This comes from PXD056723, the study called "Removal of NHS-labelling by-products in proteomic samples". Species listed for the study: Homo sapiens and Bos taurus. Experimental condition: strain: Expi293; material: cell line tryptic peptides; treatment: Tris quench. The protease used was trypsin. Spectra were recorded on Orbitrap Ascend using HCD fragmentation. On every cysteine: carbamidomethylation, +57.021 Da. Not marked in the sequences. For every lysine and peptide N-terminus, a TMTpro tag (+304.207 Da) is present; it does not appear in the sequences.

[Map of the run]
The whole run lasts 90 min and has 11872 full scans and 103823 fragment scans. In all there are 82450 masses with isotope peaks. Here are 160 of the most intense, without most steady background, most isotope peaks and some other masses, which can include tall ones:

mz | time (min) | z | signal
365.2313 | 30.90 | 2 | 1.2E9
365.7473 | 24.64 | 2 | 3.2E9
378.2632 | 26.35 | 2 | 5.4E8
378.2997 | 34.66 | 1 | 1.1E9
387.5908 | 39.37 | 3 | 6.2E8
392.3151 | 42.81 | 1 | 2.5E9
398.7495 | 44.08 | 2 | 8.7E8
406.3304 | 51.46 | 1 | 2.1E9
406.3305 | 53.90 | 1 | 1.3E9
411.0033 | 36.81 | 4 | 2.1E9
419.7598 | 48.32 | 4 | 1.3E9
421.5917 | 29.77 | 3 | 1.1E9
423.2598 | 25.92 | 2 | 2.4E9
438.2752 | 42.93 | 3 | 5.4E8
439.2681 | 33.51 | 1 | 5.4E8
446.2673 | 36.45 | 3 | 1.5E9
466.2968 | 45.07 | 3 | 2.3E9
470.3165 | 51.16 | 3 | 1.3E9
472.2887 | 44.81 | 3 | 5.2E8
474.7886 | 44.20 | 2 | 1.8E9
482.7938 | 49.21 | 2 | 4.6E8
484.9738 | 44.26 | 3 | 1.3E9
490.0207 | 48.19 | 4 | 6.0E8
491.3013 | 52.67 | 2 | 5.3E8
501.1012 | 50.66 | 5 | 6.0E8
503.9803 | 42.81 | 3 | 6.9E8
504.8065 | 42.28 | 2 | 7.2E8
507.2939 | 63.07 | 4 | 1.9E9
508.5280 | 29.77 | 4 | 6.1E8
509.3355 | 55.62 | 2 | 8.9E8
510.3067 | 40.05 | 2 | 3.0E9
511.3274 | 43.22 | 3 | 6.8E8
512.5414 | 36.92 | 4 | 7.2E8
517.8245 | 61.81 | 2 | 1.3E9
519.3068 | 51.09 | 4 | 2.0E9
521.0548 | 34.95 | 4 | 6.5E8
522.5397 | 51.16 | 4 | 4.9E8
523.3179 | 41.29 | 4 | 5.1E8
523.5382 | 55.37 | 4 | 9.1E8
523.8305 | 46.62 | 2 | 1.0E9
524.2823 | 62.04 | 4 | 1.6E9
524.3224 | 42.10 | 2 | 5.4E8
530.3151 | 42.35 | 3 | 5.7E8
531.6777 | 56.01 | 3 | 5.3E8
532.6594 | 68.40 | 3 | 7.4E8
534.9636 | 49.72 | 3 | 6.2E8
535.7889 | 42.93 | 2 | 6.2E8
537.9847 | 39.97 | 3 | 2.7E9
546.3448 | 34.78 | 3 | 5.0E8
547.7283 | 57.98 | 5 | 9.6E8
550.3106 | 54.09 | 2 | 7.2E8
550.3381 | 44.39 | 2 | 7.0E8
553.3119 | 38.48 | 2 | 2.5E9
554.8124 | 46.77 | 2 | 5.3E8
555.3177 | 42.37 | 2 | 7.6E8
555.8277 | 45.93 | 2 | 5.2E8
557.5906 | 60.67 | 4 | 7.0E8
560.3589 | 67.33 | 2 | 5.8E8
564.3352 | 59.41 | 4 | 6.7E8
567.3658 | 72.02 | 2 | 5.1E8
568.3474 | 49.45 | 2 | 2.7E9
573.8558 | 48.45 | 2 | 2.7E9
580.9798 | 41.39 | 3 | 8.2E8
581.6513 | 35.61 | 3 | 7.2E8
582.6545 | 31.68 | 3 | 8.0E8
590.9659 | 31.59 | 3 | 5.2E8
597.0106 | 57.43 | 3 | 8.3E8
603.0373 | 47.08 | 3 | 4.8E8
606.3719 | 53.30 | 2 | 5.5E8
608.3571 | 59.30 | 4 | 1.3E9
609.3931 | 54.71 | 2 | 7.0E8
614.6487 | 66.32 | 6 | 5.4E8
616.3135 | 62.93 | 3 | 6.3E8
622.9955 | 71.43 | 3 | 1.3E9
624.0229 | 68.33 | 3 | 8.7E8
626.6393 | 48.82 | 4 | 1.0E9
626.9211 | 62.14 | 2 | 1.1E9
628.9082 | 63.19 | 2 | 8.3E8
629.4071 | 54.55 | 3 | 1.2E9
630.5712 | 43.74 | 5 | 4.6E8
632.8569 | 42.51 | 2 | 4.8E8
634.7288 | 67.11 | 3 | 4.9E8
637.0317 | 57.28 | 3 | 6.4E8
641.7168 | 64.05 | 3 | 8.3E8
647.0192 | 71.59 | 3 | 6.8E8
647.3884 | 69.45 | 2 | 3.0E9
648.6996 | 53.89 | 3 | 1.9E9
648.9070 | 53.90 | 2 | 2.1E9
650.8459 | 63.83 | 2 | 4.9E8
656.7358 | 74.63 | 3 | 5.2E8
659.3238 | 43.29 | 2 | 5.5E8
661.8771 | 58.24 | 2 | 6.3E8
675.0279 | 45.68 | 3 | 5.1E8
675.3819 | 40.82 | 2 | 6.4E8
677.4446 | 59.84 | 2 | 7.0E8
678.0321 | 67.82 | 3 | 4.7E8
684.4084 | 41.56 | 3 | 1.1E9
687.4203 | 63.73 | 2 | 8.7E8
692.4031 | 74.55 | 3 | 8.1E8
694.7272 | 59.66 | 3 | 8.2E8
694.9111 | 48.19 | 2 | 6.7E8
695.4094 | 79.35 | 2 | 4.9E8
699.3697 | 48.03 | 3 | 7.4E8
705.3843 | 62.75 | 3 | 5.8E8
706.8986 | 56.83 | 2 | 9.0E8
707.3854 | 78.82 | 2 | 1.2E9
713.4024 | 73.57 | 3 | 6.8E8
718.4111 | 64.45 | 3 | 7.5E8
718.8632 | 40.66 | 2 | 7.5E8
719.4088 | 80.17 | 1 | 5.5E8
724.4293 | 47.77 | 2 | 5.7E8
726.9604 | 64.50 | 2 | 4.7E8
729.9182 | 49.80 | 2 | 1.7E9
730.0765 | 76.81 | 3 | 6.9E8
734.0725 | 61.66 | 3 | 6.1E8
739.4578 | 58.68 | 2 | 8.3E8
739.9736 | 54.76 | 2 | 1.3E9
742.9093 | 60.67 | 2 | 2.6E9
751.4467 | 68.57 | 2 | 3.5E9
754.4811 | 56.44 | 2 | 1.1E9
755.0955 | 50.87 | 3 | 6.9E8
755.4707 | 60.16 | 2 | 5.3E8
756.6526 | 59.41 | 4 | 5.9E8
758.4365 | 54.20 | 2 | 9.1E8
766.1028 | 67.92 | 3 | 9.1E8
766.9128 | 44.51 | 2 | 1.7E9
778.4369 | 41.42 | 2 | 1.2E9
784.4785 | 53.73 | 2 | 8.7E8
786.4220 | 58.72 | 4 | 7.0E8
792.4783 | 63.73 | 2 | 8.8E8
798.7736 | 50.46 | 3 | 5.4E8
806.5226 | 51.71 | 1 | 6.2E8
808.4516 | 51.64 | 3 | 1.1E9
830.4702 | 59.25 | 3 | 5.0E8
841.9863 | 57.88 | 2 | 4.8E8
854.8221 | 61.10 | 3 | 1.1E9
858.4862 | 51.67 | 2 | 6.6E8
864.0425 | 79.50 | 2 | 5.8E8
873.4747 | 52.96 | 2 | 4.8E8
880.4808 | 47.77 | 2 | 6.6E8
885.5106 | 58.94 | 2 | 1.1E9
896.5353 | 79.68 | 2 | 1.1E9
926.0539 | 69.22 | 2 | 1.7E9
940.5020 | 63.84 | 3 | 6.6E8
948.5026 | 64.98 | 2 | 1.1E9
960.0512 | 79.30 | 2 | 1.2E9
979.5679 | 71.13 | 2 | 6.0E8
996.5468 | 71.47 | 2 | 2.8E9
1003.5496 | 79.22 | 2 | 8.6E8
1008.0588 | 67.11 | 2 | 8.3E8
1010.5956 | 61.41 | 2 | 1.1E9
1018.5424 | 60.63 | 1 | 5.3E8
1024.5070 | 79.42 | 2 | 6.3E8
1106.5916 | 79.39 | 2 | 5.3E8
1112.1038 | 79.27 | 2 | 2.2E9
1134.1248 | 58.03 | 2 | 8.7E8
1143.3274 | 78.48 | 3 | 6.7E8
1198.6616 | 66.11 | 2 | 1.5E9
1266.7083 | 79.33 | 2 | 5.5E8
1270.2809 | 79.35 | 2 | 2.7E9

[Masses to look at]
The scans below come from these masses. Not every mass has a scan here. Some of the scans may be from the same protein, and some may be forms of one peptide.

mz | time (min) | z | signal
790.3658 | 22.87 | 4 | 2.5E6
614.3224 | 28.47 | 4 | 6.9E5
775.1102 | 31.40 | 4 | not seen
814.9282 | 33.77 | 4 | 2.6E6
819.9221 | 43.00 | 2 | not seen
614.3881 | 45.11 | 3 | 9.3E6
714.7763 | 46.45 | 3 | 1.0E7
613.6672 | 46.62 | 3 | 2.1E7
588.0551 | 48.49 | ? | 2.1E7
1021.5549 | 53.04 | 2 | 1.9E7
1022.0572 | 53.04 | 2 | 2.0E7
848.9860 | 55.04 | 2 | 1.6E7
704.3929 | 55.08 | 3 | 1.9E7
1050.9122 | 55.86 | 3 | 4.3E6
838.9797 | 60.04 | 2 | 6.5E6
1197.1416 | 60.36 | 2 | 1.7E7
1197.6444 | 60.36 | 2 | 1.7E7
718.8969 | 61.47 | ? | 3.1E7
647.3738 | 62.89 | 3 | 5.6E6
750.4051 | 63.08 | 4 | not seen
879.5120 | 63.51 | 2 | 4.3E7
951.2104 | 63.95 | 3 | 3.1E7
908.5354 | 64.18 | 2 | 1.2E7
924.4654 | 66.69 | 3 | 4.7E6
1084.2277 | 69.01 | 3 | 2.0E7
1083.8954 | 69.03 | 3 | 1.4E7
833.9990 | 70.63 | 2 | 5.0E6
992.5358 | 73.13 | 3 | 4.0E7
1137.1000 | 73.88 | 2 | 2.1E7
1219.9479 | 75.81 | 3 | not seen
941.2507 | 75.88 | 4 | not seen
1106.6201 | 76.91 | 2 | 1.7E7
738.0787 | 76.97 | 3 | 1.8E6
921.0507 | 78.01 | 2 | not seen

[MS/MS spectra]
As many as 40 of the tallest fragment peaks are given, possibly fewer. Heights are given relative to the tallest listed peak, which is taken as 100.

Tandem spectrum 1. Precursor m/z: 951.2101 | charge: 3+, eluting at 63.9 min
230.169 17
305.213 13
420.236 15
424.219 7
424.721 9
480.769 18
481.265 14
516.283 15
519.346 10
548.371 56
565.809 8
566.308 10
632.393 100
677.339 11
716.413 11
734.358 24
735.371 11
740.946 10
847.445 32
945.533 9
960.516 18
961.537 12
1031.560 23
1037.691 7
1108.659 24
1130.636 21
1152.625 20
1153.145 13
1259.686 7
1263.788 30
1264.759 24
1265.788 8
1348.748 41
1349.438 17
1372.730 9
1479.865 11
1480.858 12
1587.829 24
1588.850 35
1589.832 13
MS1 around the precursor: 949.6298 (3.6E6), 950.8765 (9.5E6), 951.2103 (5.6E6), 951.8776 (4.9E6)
Explained peaks: 305.213: cleaved tag, 420.236: b1, 519.346: y4++, 548.371: y2, 632.393: y6++, 677.339: b4, 734.358: b5, 847.445: b6, 960.516: b7, 1031.560: b8, 1037.691: y4, 1130.636: b9, 1263.788: y6, 1479.865: y8, 1480.858: y8 isotope, 1587.829: b13
Peptide: DAGEGLLAVQITDPEGKPK as its M+1 isotope (highly likely, 85%) or DAGEGLLAVQ(deam)ITDPEGKPK (less likely, 5%)
Deamidation and a 13C precursor both add about 1 Da.
From: Filamin-A (FLNA, P21333)

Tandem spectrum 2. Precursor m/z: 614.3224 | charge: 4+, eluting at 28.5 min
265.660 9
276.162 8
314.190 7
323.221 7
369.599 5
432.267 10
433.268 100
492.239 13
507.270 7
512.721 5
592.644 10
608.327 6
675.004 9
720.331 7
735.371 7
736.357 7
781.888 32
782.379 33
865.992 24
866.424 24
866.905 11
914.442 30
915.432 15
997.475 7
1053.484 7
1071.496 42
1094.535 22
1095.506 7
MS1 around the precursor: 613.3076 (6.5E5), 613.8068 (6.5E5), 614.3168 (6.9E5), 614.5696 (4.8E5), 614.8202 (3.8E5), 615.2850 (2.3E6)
Explained peaks: 433.268: b1, 781.888: y15++, 914.442: y18++, 915.432: b15-NH3++, 997.475: y10, 1094.535: y11
Peptide: QPPPPAPPHHPAGTCPAAPPR (highly likely, 85%)
From: DNA-binding protein inhibitor ID-4 (ID4, P47928)

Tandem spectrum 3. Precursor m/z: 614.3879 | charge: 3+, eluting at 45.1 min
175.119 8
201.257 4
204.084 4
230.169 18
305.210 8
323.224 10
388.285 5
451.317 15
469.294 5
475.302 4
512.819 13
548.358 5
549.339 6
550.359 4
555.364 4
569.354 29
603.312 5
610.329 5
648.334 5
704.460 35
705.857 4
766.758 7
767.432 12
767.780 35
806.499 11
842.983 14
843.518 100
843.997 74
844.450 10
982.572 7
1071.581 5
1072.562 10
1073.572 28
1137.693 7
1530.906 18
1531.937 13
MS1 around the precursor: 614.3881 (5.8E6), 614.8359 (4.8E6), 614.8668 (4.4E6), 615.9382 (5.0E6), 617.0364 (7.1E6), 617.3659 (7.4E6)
Explained peaks: 305.210: cleaved tag, 451.317: y1, 469.294: b3++, 512.819: b4++, 569.354: b5++, 704.460: y4, 1137.693: b5
Peptide: EKASLPGVK (highly likely, 95%)
From: Elongation factor 1-beta (EEF1B2, P24534) (or a close relative)

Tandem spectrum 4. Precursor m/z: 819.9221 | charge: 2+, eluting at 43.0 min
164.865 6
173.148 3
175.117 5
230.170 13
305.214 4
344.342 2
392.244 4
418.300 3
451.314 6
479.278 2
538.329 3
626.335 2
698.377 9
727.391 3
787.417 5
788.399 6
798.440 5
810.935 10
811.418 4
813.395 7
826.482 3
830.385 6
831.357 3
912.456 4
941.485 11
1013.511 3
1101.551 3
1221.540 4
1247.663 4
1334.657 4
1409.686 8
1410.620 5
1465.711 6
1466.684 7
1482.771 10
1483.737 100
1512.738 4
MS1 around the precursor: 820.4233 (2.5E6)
Explained peaks: 305.214: cleaved tag, 392.244: b1, 451.314: y1, 479.278: b2, 626.335: b3, 698.377: y3, 727.391: b4, 810.935: p-H2O++, 811.418: p-NH3++, 813.395: y4, 912.456: y5, 941.485: b6, 1013.511: y6
Peptide: SSFTVDCSK (highly likely, 90%)
From: Filamin-A (FLNA, P21333)

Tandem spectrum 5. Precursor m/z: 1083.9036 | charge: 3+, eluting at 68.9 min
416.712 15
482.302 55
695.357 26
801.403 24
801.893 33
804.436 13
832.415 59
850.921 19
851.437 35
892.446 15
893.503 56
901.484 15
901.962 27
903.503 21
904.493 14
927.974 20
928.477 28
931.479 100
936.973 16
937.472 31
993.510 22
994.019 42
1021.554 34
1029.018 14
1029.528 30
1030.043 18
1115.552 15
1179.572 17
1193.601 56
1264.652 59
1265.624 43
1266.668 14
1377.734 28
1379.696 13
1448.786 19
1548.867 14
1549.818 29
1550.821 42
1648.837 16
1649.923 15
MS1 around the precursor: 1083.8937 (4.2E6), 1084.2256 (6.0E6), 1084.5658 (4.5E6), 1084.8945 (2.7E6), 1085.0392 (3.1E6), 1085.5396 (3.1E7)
Explained peaks: 416.712: b5++, 482.302: y4, 695.357: b4, 801.403: b12++, 832.415: b5, 850.921: b13++, 892.446: b14-H2O++, 893.503: y8, 927.974: b15-H2O++, 928.477: b15-H2O++ isotope, 931.479: b6, 936.973: b15++, 937.472: b15++ isotope, 993.510: b16++, 994.019: b16++ isotope, 1021.554: y9, 1029.018: b17++, 1029.528: b17++ isotope, 1193.601: y11, 1264.652: y12, 1377.734: y13, 1448.786: y14, 1549.818: y15, 1550.821: y15 isotope
Peptide: FGGEHVPNSPFQVTALAGDQPSVQPPLR (highly likely, 90%)
From: Filamin-A (FLNA, P21333)

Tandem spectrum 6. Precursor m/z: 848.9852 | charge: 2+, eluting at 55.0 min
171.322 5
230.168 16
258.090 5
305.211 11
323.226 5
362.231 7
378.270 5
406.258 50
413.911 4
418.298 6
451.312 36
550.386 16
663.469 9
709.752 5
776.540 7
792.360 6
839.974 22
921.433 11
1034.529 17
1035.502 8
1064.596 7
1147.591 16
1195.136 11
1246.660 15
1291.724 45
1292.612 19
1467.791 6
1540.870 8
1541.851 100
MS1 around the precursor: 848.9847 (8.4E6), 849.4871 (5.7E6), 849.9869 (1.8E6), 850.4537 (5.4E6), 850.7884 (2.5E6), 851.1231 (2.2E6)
Explained peaks: 258.090: PC internal, 305.211: cleaved tag, 378.270: a1, 406.258: b1, 451.312: y1, 550.386: y2, 663.469: y3, 839.974: p-H2O++, 921.433: b5, 1034.529: b6, 1147.591: b7, 1246.660: b8, 1291.724: y8
Peptide: TPCEEILVK (almost certain, 99%)
From: Filamin-A (FLNA, P21333)

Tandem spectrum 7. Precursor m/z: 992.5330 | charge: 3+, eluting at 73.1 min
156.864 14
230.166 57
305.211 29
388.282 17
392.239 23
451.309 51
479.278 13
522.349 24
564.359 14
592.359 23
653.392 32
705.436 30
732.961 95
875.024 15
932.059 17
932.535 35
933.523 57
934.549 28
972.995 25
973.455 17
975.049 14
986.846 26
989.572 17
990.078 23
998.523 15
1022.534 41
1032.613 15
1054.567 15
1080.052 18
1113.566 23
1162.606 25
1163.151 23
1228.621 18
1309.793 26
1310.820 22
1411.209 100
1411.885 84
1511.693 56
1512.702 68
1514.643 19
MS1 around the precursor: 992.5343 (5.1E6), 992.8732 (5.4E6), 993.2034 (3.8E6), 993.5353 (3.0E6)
Explained peaks: 305.211: cleaved tag, 392.239: b1, 451.309: y1, 479.278: b2, 522.349: y2, 564.359: a3, 592.359: b3, 653.392: y3, 705.436: b4, 732.961: b8++, 932.059: b11++, 986.846: p-NH3+++, 989.572: b12++, 990.078: b12++ isotope, 998.523: y6, 1032.613: b7, 1511.693: y10, 1512.702: y10 isotope
Peptide: SSILLDVKPWDDETDMAK (almost certain, 99%)
From: Elongation factor 1-beta (EEF1B2, P24534) (or a close relative)

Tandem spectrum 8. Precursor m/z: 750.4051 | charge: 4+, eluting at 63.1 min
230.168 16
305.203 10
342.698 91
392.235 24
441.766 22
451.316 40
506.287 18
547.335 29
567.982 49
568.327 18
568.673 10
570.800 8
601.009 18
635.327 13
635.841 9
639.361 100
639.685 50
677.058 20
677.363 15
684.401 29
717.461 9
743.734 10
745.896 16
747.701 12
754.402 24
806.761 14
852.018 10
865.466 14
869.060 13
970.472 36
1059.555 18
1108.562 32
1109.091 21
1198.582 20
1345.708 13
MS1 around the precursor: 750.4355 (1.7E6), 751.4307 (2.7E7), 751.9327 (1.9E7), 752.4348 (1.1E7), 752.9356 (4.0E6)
Explained peaks: 342.698: b3++, 392.235: b4++, 441.766: b5++, 451.316: y1, 506.287: b6++, 547.335: b2, 567.982: b9+++, 570.800: b7++, 601.009: b10+++, 635.327: b8++, 639.361: b11+++, 684.401: b3, 745.896: p-H2O++++, 754.402: y4, 865.466: y10++, 970.472: y6, 1108.562: y14++, 1198.582: y8
Peptide: LEHVVEEEKVDISEDGMK (almost certain, 99%)
From: Replication factor C subunit 5 (RFC5, P40937)

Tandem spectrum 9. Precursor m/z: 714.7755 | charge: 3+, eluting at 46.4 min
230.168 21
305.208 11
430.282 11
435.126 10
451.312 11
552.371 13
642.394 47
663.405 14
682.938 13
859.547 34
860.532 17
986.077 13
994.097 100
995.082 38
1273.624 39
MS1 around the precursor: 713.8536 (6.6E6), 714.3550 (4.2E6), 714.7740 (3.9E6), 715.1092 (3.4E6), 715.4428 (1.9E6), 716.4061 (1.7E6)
Explained peaks: 430.282: y5++, 451.312: y1, 552.371: y2, 642.394: b7++, 663.405: b4, 859.547: y5
Peptide: GTSISTKPPLTK (highly likely, 90%)
From: Replication factor C subunit 4 (RFC4, P35249)

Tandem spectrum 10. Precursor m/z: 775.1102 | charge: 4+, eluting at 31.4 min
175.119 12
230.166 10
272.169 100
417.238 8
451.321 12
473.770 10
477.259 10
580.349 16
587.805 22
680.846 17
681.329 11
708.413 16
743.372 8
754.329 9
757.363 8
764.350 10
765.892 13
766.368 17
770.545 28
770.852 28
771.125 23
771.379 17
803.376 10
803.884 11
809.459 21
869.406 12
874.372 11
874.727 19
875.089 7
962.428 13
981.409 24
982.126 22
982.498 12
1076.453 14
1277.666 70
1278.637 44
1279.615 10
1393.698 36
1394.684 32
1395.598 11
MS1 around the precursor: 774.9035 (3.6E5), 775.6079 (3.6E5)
Explained peaks: 417.238: b5++, 451.321: y1, 473.770: y5++, 477.259: b2, 587.805: b8++, 680.846: b10++, 708.413: y3, 766.368: b12-NH3++, 770.852: p-NH3++++, 803.376: b13++, 803.884: b13++ isotope, 809.459: y4, 869.406: y12++, 962.428: y14++, 1076.453: b17++
Peptide: GDLSRPEDADTSGPCCEHTQEK (highly likely, 90%)
From: Tether containing UBX domain for GLUT4 (ASPSCR1, Q9BZE9)

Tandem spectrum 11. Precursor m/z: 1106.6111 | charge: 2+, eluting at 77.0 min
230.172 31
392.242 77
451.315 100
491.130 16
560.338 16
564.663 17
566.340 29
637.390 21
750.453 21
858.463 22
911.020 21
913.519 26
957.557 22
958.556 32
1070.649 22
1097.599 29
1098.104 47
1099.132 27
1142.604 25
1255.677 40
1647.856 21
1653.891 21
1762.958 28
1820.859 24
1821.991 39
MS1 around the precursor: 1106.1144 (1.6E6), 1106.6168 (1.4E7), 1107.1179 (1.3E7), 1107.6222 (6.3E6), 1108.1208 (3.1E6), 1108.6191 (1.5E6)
Explained peaks: 392.242: b1, 451.315: y1, 560.338: b3, 566.340: y2, 637.390: y3, 750.453: y4, 911.020: y14++, 913.519: y5, 957.557: b7, 1070.649: b8, 1097.599: p-H2O++, 1098.104: p-NH3++, 1142.604: y7, 1255.677: y8
Peptide: SPAGLQVLNDYLADK (almost certain, 99%)
From: Elongation factor 1-beta (EEF1B2, P24534) (or a close relative)

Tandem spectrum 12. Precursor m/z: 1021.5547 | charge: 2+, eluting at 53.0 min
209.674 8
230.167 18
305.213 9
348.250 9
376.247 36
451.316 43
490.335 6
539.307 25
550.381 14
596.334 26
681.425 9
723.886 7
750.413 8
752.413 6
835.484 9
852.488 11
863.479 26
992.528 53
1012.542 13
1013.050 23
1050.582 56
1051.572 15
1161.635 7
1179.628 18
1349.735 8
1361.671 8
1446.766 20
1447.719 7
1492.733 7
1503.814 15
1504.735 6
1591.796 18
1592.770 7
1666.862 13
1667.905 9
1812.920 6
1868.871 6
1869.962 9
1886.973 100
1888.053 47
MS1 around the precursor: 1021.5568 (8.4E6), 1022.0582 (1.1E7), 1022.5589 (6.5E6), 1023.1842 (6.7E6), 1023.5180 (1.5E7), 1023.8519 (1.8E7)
Explained peaks: 305.213: cleaved tag, 348.250: a1, 376.247: b1, 451.316: y1, 539.307: b2, 550.381: y2, 596.334: b3, 681.425: y3, 723.886: y11++, 750.413: b5, 752.413: y12++, 852.488: y5, 863.479: b6, 992.528: b7, 1012.542: p-H2O++, 1013.050: p-NH3++, 1050.582: y7, 1161.635: y8-H2O, 1179.628: y8, 1349.735: y10, 1361.671: b11, 1446.766: y11, 1492.733: b12, 1503.814: y12, 1591.796: b13, 1666.862: y13
Peptide: AYGPGIEPTGNMVK (almost certain, 99%)
From: Filamin-A (FLNA, P21333)

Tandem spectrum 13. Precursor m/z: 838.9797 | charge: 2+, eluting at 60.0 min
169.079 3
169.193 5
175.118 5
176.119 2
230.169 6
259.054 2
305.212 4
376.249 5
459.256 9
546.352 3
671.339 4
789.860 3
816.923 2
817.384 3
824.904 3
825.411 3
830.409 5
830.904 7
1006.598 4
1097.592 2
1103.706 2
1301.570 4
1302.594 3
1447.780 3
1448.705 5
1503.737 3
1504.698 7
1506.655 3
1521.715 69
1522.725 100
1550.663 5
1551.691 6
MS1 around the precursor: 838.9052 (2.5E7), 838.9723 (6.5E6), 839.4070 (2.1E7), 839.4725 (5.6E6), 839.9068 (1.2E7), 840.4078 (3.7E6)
Explained peaks: nothing assigned
Peptide: no confident match

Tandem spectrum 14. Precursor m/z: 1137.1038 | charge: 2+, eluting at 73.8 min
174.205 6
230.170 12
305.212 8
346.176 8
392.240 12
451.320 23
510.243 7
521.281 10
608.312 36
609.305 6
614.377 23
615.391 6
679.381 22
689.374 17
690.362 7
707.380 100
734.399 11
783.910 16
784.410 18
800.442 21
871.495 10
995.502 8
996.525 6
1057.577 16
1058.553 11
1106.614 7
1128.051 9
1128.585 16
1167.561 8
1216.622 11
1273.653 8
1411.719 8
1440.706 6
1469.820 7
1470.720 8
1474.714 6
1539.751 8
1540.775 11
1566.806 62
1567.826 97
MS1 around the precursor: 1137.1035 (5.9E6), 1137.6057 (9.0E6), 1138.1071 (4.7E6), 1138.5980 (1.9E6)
Explained peaks: 305.212: cleaved tag, 392.240: b1, 451.320: y1, 521.281: b2, 608.312: b3, 614.377: y2, 689.374: b4-H2O, 707.380: b4, 783.910: y10++, 784.410: y10++ isotope, 800.442: y3, 871.495: y4, 1057.577: y5, 1128.585: p-NH3++, 1216.622: b9, 1273.653: y7, 1566.806: y10
Peptide: SESVPPVTDWAWYK (almost certain, 99%)
From: Basigin (BSG, P35613)

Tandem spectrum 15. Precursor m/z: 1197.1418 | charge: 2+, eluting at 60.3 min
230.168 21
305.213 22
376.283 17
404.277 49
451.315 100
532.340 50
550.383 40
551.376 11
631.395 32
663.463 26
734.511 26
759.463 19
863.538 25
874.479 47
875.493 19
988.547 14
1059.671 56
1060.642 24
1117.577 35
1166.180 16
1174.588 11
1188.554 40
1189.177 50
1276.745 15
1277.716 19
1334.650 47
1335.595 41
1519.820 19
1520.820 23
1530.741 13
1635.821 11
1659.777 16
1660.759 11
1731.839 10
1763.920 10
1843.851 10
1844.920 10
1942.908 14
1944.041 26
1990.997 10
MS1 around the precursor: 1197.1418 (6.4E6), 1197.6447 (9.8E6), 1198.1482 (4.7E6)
Explained peaks: 305.213: cleaved tag, 376.283: a1, 404.277: b1, 451.315: y1, 532.340: b2, 550.383: y2, 631.395: b3, 663.463: y3, 734.511: y4, 759.463: b4, 863.538: y5, 874.479: b5, 988.547: b6, 1059.671: y7, 1117.577: b7, 1174.588: b8, 1276.745: y9, 1334.650: b9, 1519.820: y11, 1520.820: y11 isotope, 1530.741: b11, 1659.777: b12, 1844.920: y14-NH3
Peptide: VQVQDNEGCPVEALVK (almost certain, 99%)
From: Filamin-A (FLNA, P21333)

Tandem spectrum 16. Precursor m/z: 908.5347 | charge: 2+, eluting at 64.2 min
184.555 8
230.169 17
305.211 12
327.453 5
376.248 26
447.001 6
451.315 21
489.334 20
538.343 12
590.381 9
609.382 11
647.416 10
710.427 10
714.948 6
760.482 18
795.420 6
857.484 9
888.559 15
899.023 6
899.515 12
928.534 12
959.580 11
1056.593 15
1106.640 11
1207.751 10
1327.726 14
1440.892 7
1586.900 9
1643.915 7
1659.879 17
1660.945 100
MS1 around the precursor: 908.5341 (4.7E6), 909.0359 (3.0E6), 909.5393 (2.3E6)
Explained peaks: 305.211: cleaved tag, 376.248: b1, 451.315: y1, 489.334: b2, 538.343: y2, 590.381: b3, 609.382: y3, 710.427: y4, 760.482: b5, 857.484: y5, 888.559: b6, 899.515: p-H2O++, 928.534: y6, 959.580: b7, 1056.593: y7, 1106.640: b8, 1327.726: y10
Peptide: AITGIQAFTASK (almost certain, 99%)
From: Glutaryl-CoA dehydrogenase, mitochondrial (GCDH, Q92947)

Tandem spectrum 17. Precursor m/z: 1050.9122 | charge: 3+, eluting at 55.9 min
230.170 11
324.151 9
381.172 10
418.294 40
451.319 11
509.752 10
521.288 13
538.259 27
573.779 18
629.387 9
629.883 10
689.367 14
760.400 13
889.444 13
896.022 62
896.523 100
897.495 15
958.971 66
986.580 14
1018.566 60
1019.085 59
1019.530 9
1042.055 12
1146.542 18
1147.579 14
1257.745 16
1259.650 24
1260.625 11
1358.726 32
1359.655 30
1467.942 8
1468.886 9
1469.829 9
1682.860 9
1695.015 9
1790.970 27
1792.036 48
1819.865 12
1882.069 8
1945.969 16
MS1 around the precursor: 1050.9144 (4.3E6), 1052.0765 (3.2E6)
Explained peaks: 324.151: PPE internal, 521.288: b2, 629.387: y9++, 629.883: y9++ isotope, 689.367: b4, 889.444: b6, 896.022: y14++, 896.523: y14++ isotope, 1146.542: b9, 1257.745: y9, 1259.650: b10, 1358.726: b11
Peptide: SEPAAEEGALVPPEPIPGTAQPVKR as its M+2 isotope (highly likely, 85%)
From: Tether containing UBX domain for GLUT4 (ASPSCR1, Q9BZE9)

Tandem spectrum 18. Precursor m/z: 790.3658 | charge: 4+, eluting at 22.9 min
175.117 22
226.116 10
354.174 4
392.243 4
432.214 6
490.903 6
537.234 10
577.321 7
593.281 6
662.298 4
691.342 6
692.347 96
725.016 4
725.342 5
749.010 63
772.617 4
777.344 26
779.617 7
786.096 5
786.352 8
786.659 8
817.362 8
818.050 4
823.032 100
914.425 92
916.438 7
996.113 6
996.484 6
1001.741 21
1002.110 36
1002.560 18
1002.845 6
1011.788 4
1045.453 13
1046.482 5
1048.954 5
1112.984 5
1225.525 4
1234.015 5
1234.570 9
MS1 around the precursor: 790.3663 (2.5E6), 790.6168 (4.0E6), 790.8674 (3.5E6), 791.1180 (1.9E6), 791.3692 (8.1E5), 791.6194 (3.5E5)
Explained peaks: 175.117: y1, 226.116: PQ internal, 354.174: PQQ internal, 392.243: b1, 432.214: y3, 490.903: y11+++, 577.321: b3, 593.281: y9++, 662.298: y15+++, 692.347: b4, 749.010: b16+++, 823.032: y19+++, 914.425: y7, 1048.954: y16-NH3++, 1112.984: y17-NH3++
Peptide: SGQDPQQEQEQERERDPQQEQER (highly likely, 90%)
From: Tether containing UBX domain for GLUT4 (ASPSCR1, Q9BZE9)

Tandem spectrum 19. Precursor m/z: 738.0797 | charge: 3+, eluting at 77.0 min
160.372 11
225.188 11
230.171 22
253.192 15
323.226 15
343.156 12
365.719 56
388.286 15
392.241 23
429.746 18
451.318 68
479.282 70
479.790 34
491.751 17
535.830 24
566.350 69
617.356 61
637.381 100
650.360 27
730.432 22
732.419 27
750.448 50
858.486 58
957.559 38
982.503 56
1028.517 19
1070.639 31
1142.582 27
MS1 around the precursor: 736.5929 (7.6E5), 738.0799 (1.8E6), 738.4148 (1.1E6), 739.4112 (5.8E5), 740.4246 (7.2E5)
The same neutral mass as scan 11, in a different charge state and at about the same time. The peaks in common include scan 11's b1, b7, b8, y1, y2, y3, y4 and y7.
Explained peaks: 343.156: LND internal, 392.241: b1, 451.318: y1, 566.350: y2, 617.356: b4, 637.381: y3, 730.432: b5, 732.419: p-NH3+++, 750.448: y4, 858.486: b6, 957.559: b7, 1070.639: b8, 1142.582: y7
Peptide: SPAGLQVLNDYLADK (almost certain, 99%)
From: Elongation factor 1-beta (EEF1B2, P24534) (or a close relative)

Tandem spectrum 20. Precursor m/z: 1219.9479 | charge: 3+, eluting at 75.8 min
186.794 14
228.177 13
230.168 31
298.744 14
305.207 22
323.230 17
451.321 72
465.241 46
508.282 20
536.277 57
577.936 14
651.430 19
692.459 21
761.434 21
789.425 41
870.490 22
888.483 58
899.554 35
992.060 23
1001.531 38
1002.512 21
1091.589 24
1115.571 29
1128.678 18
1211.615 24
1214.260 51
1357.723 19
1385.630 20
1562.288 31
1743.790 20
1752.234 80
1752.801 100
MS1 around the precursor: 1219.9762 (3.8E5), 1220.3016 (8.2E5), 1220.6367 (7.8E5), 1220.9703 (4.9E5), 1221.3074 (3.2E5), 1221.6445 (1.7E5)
Explained peaks: 451.321: y1, 465.241: b1, 508.282: a2, 536.277: b2, 651.430: y3, 789.425: b5, 870.490: y12++, 888.483: b6, 899.554: y5, 1001.531: y14++, 1115.571: y16++
Peptide: CAPGVVGPAEADIDFDIIRNDNDTFTVK (highly likely, 90%)
From: Filamin-A (FLNA, P21333)

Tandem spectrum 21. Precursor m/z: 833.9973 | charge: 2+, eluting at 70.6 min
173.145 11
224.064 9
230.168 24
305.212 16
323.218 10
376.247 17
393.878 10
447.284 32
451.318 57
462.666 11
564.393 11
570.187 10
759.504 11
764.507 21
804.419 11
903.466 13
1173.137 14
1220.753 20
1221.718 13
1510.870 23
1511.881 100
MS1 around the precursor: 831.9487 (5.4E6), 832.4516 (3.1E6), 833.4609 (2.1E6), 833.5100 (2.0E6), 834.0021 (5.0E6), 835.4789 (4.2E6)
Explained peaks: 305.212: cleaved tag, 376.247: b1, 447.284: b2, 451.318: y1, 564.393: y2, 764.507: y4, 804.419: b5, 903.466: b6
Peptide: AAPEMVSLLK (highly likely, 95%)
From: Glutaryl-CoA dehydrogenase, mitochondrial (GCDH, Q92947)

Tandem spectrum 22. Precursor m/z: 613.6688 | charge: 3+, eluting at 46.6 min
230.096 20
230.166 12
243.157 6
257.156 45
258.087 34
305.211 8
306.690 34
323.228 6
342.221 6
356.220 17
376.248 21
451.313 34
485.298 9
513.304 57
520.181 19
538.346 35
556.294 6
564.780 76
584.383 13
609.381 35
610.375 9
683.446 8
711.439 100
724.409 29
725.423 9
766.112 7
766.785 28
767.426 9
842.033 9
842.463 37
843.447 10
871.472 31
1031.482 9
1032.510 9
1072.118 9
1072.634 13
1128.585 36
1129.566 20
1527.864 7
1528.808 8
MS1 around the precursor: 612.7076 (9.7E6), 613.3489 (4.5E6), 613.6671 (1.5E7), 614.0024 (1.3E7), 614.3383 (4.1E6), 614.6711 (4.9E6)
Explained peaks: 257.156: b2++, 258.087: PC internal, 305.211: cleaved tag, 306.690: b3++, 356.220: b4++, 376.248: b1, 451.313: y1, 513.304: b2, 520.181: PCFD internal, 538.346: y2, 564.780: y7++, 609.381: y3, 683.446: a4, 711.439: b4, 724.409: y4, 871.472: y5
Peptide: AHVVPCFDASK (almost certain, 99%)
From: Filamin-A (FLNA, P21333)

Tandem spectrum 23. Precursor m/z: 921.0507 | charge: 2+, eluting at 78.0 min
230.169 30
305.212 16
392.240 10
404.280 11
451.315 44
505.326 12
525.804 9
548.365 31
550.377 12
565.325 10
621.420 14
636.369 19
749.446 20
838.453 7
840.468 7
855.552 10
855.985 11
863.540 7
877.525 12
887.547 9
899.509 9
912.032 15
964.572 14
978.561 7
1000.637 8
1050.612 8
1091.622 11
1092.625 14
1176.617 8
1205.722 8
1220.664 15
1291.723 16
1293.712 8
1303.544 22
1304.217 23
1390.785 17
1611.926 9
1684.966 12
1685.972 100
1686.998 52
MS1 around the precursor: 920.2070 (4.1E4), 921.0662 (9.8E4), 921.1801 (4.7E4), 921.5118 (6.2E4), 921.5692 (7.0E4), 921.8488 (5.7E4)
Explained peaks: 305.212: cleaved tag, 392.240: b1, 451.315: y1, 505.326: b2, 550.377: y2, 621.420: y3, 636.369: b3, 749.446: b4, 863.540: y5, 877.525: b5, 912.032: p-H2O++, 964.572: y6, 978.561: b6, 1091.622: b7, 1205.722: y8, 1220.664: b8, 1291.723: b9, 1390.785: b10
Peptide: SLMIQTLEAVK (almost certain, 99%)
From: Small ribosomal subunit protein uS7m (MRPS7, Q9Y2R9)

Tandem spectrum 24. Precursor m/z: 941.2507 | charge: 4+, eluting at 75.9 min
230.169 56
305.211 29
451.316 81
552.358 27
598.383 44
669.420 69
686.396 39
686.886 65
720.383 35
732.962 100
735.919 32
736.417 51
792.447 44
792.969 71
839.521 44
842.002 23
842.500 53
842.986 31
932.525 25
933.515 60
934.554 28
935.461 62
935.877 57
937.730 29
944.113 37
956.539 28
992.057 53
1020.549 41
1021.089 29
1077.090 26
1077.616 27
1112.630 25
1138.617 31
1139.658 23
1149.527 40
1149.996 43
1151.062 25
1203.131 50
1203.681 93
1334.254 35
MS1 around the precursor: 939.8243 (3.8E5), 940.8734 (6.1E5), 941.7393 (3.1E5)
Explained peaks: 720.383: y9++, 732.962: b8++, 1149.527: y16++
Peptide: SSILLDVKPWDDETDMAKLEECVR (about even, 60%) or EAAGSPAATETGKYIASTQRPDGTWRK (less likely, 15%)
Another sequence also explains some of the peaks.
From: Elongation factor 1-beta (EEF1B2, P24534) (or a close relative), if the peptide is right

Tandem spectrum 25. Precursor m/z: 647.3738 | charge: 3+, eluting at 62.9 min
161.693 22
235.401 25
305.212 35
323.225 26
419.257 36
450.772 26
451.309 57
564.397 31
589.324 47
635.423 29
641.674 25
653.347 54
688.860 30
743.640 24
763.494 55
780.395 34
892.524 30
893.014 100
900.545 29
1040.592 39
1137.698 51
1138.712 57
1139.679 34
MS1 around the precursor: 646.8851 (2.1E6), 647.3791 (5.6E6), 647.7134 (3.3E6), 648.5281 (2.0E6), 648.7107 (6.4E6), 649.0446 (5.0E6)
Explained peaks: 305.212: cleaved tag, 419.257: b1, 450.772: y5++, 451.309: y1, 564.397: y2, 589.324: b7++, 653.347: b8++, 688.860: b9++, 763.494: y4, 900.545: y5, 1040.592: b6
Peptide: NPYTIFHQALK (almost certain, 99%)
From: Small ribosomal subunit protein uS7m (MRPS7, Q9Y2R9)

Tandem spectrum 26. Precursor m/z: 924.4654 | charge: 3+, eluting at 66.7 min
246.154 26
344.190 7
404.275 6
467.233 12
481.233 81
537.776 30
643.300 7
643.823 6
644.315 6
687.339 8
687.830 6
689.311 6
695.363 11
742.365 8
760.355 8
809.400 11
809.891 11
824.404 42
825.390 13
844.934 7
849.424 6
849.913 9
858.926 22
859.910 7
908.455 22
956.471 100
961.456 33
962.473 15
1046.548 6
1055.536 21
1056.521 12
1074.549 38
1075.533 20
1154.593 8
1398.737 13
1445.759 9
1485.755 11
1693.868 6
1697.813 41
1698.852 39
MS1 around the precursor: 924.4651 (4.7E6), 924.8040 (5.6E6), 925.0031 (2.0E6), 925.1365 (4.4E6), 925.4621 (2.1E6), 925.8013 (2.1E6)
Explained peaks: 246.154: y2, 481.233: b5++, 537.776: b6++, 643.300: PDSPFV internal, 643.823: b8++, 687.339: b9++, 689.311: y7, 695.363: b3, 760.355: y8, 809.400: b11++, 824.404: b4, 849.424: y17++, 849.913: b12-H2O++, 858.926: b12++, 908.455: b13++, 956.471: y10, 961.456: b5, 1046.548: a6, 1055.536: y11, 1056.521: b6-H2O, 1074.549: b6, 1154.593: b7-NH3, 1398.737: y14, 1485.755: y15, 1697.813: y17, 1698.852: b12-H2O
Peptide: FNEEHIPDSPFVVPVASPSGDAR (almost certain, 99%)
From: Filamin-A (FLNA, P21333)

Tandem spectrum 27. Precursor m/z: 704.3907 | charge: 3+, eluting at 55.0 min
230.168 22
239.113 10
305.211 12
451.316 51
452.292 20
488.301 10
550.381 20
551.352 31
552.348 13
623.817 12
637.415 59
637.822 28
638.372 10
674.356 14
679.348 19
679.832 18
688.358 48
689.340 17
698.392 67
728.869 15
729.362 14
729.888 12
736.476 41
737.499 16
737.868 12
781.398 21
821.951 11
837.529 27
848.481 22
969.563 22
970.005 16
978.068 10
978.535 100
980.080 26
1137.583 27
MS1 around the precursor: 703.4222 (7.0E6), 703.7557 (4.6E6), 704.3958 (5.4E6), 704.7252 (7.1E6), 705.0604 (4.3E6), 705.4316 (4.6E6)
Explained peaks: 239.113: TH internal, 305.211: cleaved tag, 451.316: y1, 550.381: y2, 551.352: b2, 637.415: y3, 637.822: b9++, 679.348: b10-H2O++, 688.358: b10++, 698.392: p-H2O+++, 728.869: b11-H2O++, 736.476: y4, 737.868: b11++, 781.398: b12++, 821.951: y13-NH3++, 837.529: y5, 848.481: b5, 1137.583: b8
Peptide: FVPAEMGTHTVSVK (almost certain, 99%)
From: Filamin-A (FLNA, P21333)

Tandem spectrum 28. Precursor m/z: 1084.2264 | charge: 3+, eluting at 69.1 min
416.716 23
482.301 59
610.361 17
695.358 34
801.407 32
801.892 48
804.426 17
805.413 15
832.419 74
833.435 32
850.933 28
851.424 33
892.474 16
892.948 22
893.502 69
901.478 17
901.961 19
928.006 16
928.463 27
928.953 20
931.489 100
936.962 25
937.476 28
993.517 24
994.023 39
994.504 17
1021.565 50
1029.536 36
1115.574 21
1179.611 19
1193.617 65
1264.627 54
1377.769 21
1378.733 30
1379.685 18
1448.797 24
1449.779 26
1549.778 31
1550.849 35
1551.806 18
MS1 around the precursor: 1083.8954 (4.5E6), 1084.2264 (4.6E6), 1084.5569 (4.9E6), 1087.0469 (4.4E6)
Explained peaks: 416.716: b5++, 482.301: y4, 610.361: y5, 695.358: b4, 801.892: b12++, 804.426: a5, 832.419: b5, 851.424: b13++, 892.948: b14-H2O++, 901.961: b14++, 928.463: b15-H2O++, 928.953: b15-NH3++, 931.489: b6, 937.476: b15++, 994.023: b16++, 1021.565: y9, 1029.536: b17++, 1115.574: b19++, 1179.611: b20++, 1193.617: y11, 1377.769: y13, 1448.797: y14
Peptide: FGGEHVPN(deam)SPFQVTALAGDQPSVQPPLR (less likely, 35%) or FGGEHVPNSPFQVTALAGDQPSVQPPLR as its M+1 isotope (less likely, 35%) or FGGEHVPNSPFQ(deam)VTALAGDQPSVQPPLR (less likely, 20%)
From: Filamin-A (FLNA, P21333)

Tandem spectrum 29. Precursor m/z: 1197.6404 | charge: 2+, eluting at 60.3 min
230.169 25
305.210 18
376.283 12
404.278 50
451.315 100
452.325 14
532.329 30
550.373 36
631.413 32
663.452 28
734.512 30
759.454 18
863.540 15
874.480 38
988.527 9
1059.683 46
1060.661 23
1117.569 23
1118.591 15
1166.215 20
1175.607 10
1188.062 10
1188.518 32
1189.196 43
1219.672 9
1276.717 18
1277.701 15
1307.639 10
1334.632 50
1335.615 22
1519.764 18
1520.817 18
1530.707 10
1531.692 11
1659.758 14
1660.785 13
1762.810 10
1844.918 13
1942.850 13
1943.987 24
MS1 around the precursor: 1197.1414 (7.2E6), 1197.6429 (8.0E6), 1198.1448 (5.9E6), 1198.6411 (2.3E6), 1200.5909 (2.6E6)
Explained peaks: 305.210: cleaved tag, 376.283: a1, 404.278: b1, 451.315: y1, 532.329: b2, 550.373: y2, 631.413: b3, 734.512: y4, 759.454: b4, 863.540: y5, 874.480: b5, 988.527: b6, 1059.683: y7, 1117.569: b7, 1219.672: y8, 1276.717: y9, 1334.632: b9, 1659.758: b12, 1844.918: y14-NH3
Peptide: VQVQDNEGCPVEALVK as its M+1 isotope (less likely, 25%) or VQVQDN(deam)EGCPVEALVK (less likely, 10%)
Deamidation and a 13C precursor both add about 1 Da.
From: Filamin-A (FLNA, P21333), if the peptide is right

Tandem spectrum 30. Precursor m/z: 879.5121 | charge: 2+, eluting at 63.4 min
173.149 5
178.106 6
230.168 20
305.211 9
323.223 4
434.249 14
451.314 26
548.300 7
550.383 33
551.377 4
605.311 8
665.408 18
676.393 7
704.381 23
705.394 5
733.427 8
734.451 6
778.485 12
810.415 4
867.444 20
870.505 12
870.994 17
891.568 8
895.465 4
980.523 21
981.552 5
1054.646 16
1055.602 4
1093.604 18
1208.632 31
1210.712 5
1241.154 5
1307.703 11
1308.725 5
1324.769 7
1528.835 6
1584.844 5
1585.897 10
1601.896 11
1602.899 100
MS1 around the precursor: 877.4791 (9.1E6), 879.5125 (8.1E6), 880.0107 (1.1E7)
Explained peaks: 305.211: cleaved tag, 434.249: b1, 451.314: y1, 548.300: b2, 550.383: y2, 605.311: b3, 665.408: y3, 704.381: b4, 778.485: y4, 867.444: b5, 870.505: p-H2O++, 870.994: p-NH3++, 891.568: y5, 980.523: b6, 1054.646: y6, 1093.604: b7, 1208.632: b8, 1210.712: y8, 1307.703: b9, 1324.769: y9
Peptide: ENGVYLIDVK (almost certain, 99%)
From: Filamin-A (FLNA, P21333)

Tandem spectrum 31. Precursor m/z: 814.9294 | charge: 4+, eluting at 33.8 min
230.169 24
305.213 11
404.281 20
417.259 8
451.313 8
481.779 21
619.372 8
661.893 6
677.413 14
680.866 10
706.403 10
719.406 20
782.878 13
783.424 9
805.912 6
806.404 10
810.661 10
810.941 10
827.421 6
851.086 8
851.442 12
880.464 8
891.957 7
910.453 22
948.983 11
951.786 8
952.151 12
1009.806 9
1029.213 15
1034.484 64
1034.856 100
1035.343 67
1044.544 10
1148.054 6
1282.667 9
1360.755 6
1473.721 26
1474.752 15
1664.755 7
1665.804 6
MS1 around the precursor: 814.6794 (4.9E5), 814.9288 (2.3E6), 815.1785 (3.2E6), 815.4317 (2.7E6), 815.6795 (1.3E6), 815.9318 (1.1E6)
Explained peaks: 305.213: cleaved tag, 404.281: b1, 417.259: y4++, 451.313: y1, 481.779: y5++, 619.372: b3, 661.893: b7++, 677.413: y3, 680.866: y9++, 706.403: b4, 719.406: b8++, 810.661: p-NH3++++, 851.086: y17+++, 891.957: b11++, 910.453: y13++, 948.983: b12++, 1148.054: b16++, 1360.755: y9, 1474.752: y10
Peptide: VSQSPSKDSEENPATEERPEK (almost certain, 99%)
From: Syntaxin-18 (STX18, Q9P2W9)

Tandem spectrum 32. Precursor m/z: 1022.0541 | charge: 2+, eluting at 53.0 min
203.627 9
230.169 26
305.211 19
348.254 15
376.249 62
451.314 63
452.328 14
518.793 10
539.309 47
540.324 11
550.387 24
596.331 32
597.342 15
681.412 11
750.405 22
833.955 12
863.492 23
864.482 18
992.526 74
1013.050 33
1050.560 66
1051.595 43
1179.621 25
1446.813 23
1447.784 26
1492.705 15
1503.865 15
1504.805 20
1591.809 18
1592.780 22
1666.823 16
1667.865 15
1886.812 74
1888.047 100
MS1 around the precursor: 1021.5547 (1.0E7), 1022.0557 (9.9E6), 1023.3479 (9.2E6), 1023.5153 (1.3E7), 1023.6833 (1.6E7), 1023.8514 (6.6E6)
Explained peaks: 305.211: cleaved tag, 348.254: a1, 376.249: b1, 451.314: y1, 539.309: b2, 550.387: y2, 596.331: b3, 681.412: y3, 750.405: b5, 833.955: y13++, 863.492: b6, 992.526: b7, 1013.050: p-NH3++, 1179.621: y8, 1446.813: y11, 1492.705: b12, 1591.809: b13
Peptide: AYGPGIEPTGNMVK as its M+1 isotope (highly likely, 85%)
From: Filamin-A (FLNA, P21333)

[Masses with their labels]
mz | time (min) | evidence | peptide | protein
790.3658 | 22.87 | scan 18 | SGQDPQQEQEQERERDPQQEQER | ASPSCR1
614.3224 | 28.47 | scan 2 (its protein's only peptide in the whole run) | QPPPPAPPHHPAGTCPAAPPR | ID4 (rests on one peptide)
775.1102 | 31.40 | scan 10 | GDLSRPEDADTSGPCCEHTQEK | ASPSCR1
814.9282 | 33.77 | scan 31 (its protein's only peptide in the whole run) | VSQSPSKDSEENPATEERPEK | STX18 (rests on one peptide)
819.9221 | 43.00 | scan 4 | SSFTVDCSK | FLNA
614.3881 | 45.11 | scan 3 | EKASLPGVK | EEF1B2 (or a close relative)
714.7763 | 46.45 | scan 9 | GTSISTKPPLTK | RFC4
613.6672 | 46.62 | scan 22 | AHVVPCFDASK | FLNA
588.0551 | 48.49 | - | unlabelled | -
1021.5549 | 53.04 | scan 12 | AYGPGIEPTGNMVK | FLNA
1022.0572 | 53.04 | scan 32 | AYGPGIEPTGNMVK as its M+1 isotope | FLNA
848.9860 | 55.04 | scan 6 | TPCEEILVK | FLNA
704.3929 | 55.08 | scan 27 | FVPAEMGTHTVSVK | FLNA
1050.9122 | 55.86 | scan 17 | SEPAAEEGALVPPEPIPGTAQPVKR as its M+2 isotope | ASPSCR1
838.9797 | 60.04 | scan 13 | unlabelled | -
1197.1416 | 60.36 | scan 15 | VQVQDNEGCPVEALVK | FLNA
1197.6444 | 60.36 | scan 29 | VQVQDNEGCPVEALVK as its M+1 isotope (only a guess) | FLNA, if the peptide is right
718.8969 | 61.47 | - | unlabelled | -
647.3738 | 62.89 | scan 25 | NPYTIFHQALK | MRPS7
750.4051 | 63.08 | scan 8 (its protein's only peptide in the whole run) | LEHVVEEEKVDISEDGMK | RFC5 (rests on one peptide)
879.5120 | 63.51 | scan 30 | ENGVYLIDVK | FLNA
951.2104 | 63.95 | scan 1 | DAGEGLLAVQITDPEGKPK as its M+1 isotope | FLNA
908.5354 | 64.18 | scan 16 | AITGIQAFTASK | GCDH
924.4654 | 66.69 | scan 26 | FNEEHIPDSPFVVPVASPSGDAR | FLNA
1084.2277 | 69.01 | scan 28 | FGGEHVPN(deam)SPFQVTALAGDQPSVQPPLR (modification uncertain) | FLNA
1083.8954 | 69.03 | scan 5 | FGGEHVPNSPFQVTALAGDQPSVQPPLR | FLNA
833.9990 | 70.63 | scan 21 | AAPEMVSLLK | GCDH
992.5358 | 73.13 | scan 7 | SSILLDVKPWDDETDMAK | EEF1B2 (or a close relative)
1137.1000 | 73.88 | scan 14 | SESVPPVTDWAWYK | BSG
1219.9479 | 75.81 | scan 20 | CAPGVVGPAEADIDFDIIRNDNDTFTVK | FLNA
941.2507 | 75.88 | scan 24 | SSILLDVKPWDDETDMAKLEECVR (uncertain) | EEF1B2 (or a close relative), if the peptide is right
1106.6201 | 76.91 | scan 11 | SPAGLQVLNDYLADK | EEF1B2 (or a close relative)
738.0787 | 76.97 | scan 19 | SPAGLQVLNDYLADK | EEF1B2 (or a close relative)
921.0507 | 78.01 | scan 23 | SLMIQTLEAVK | MRPS7

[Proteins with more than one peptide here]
- Scans 1, 4, 5, 6, 12, 15, 20, 22, 26, 27, 28, 30 and 32: 11 peptides of Filamin-A (FLNA, P21333). These scans cover residues 286-299, 709-724, 810-837, 1152-1162, 1574-1592, 1726-1753, 2202-2215, 2311-2333, 2396-2405, 2576-2584 and 2599-2607 of its 2647 residues. Scan 29 may belong here too.
- Scans 3, 7, 11 and 19: 3 peptides of Elongation factor 1-beta (EEF1B2, P24534). These scans cover residues 8-22, 65-73 and 140-157 of its 225 residues. Each could also come from a close relative. Scan 24 may belong here too.
- Scans 10, 17 and 18: 3 peptides of Tether containing UBX domain for GLUT4 (ASPSCR1, Q9BZE9). These scans cover residues 210-231, 287-309 and 513-537 of its 553 residues.
- Scans 16 and 21: 2 peptides of Glutaryl-CoA dehydrogenase, mitochondrial (GCDH, Q92947). These scans cover residues 362-371 and 427-438 of its 438 residues.
- Scans 23 and 25: 2 peptides of Small ribosomal subunit protein uS7m (MRPS7, Q9Y2R9). These scans cover residues 109-119 and 140-150 of its 242 residues.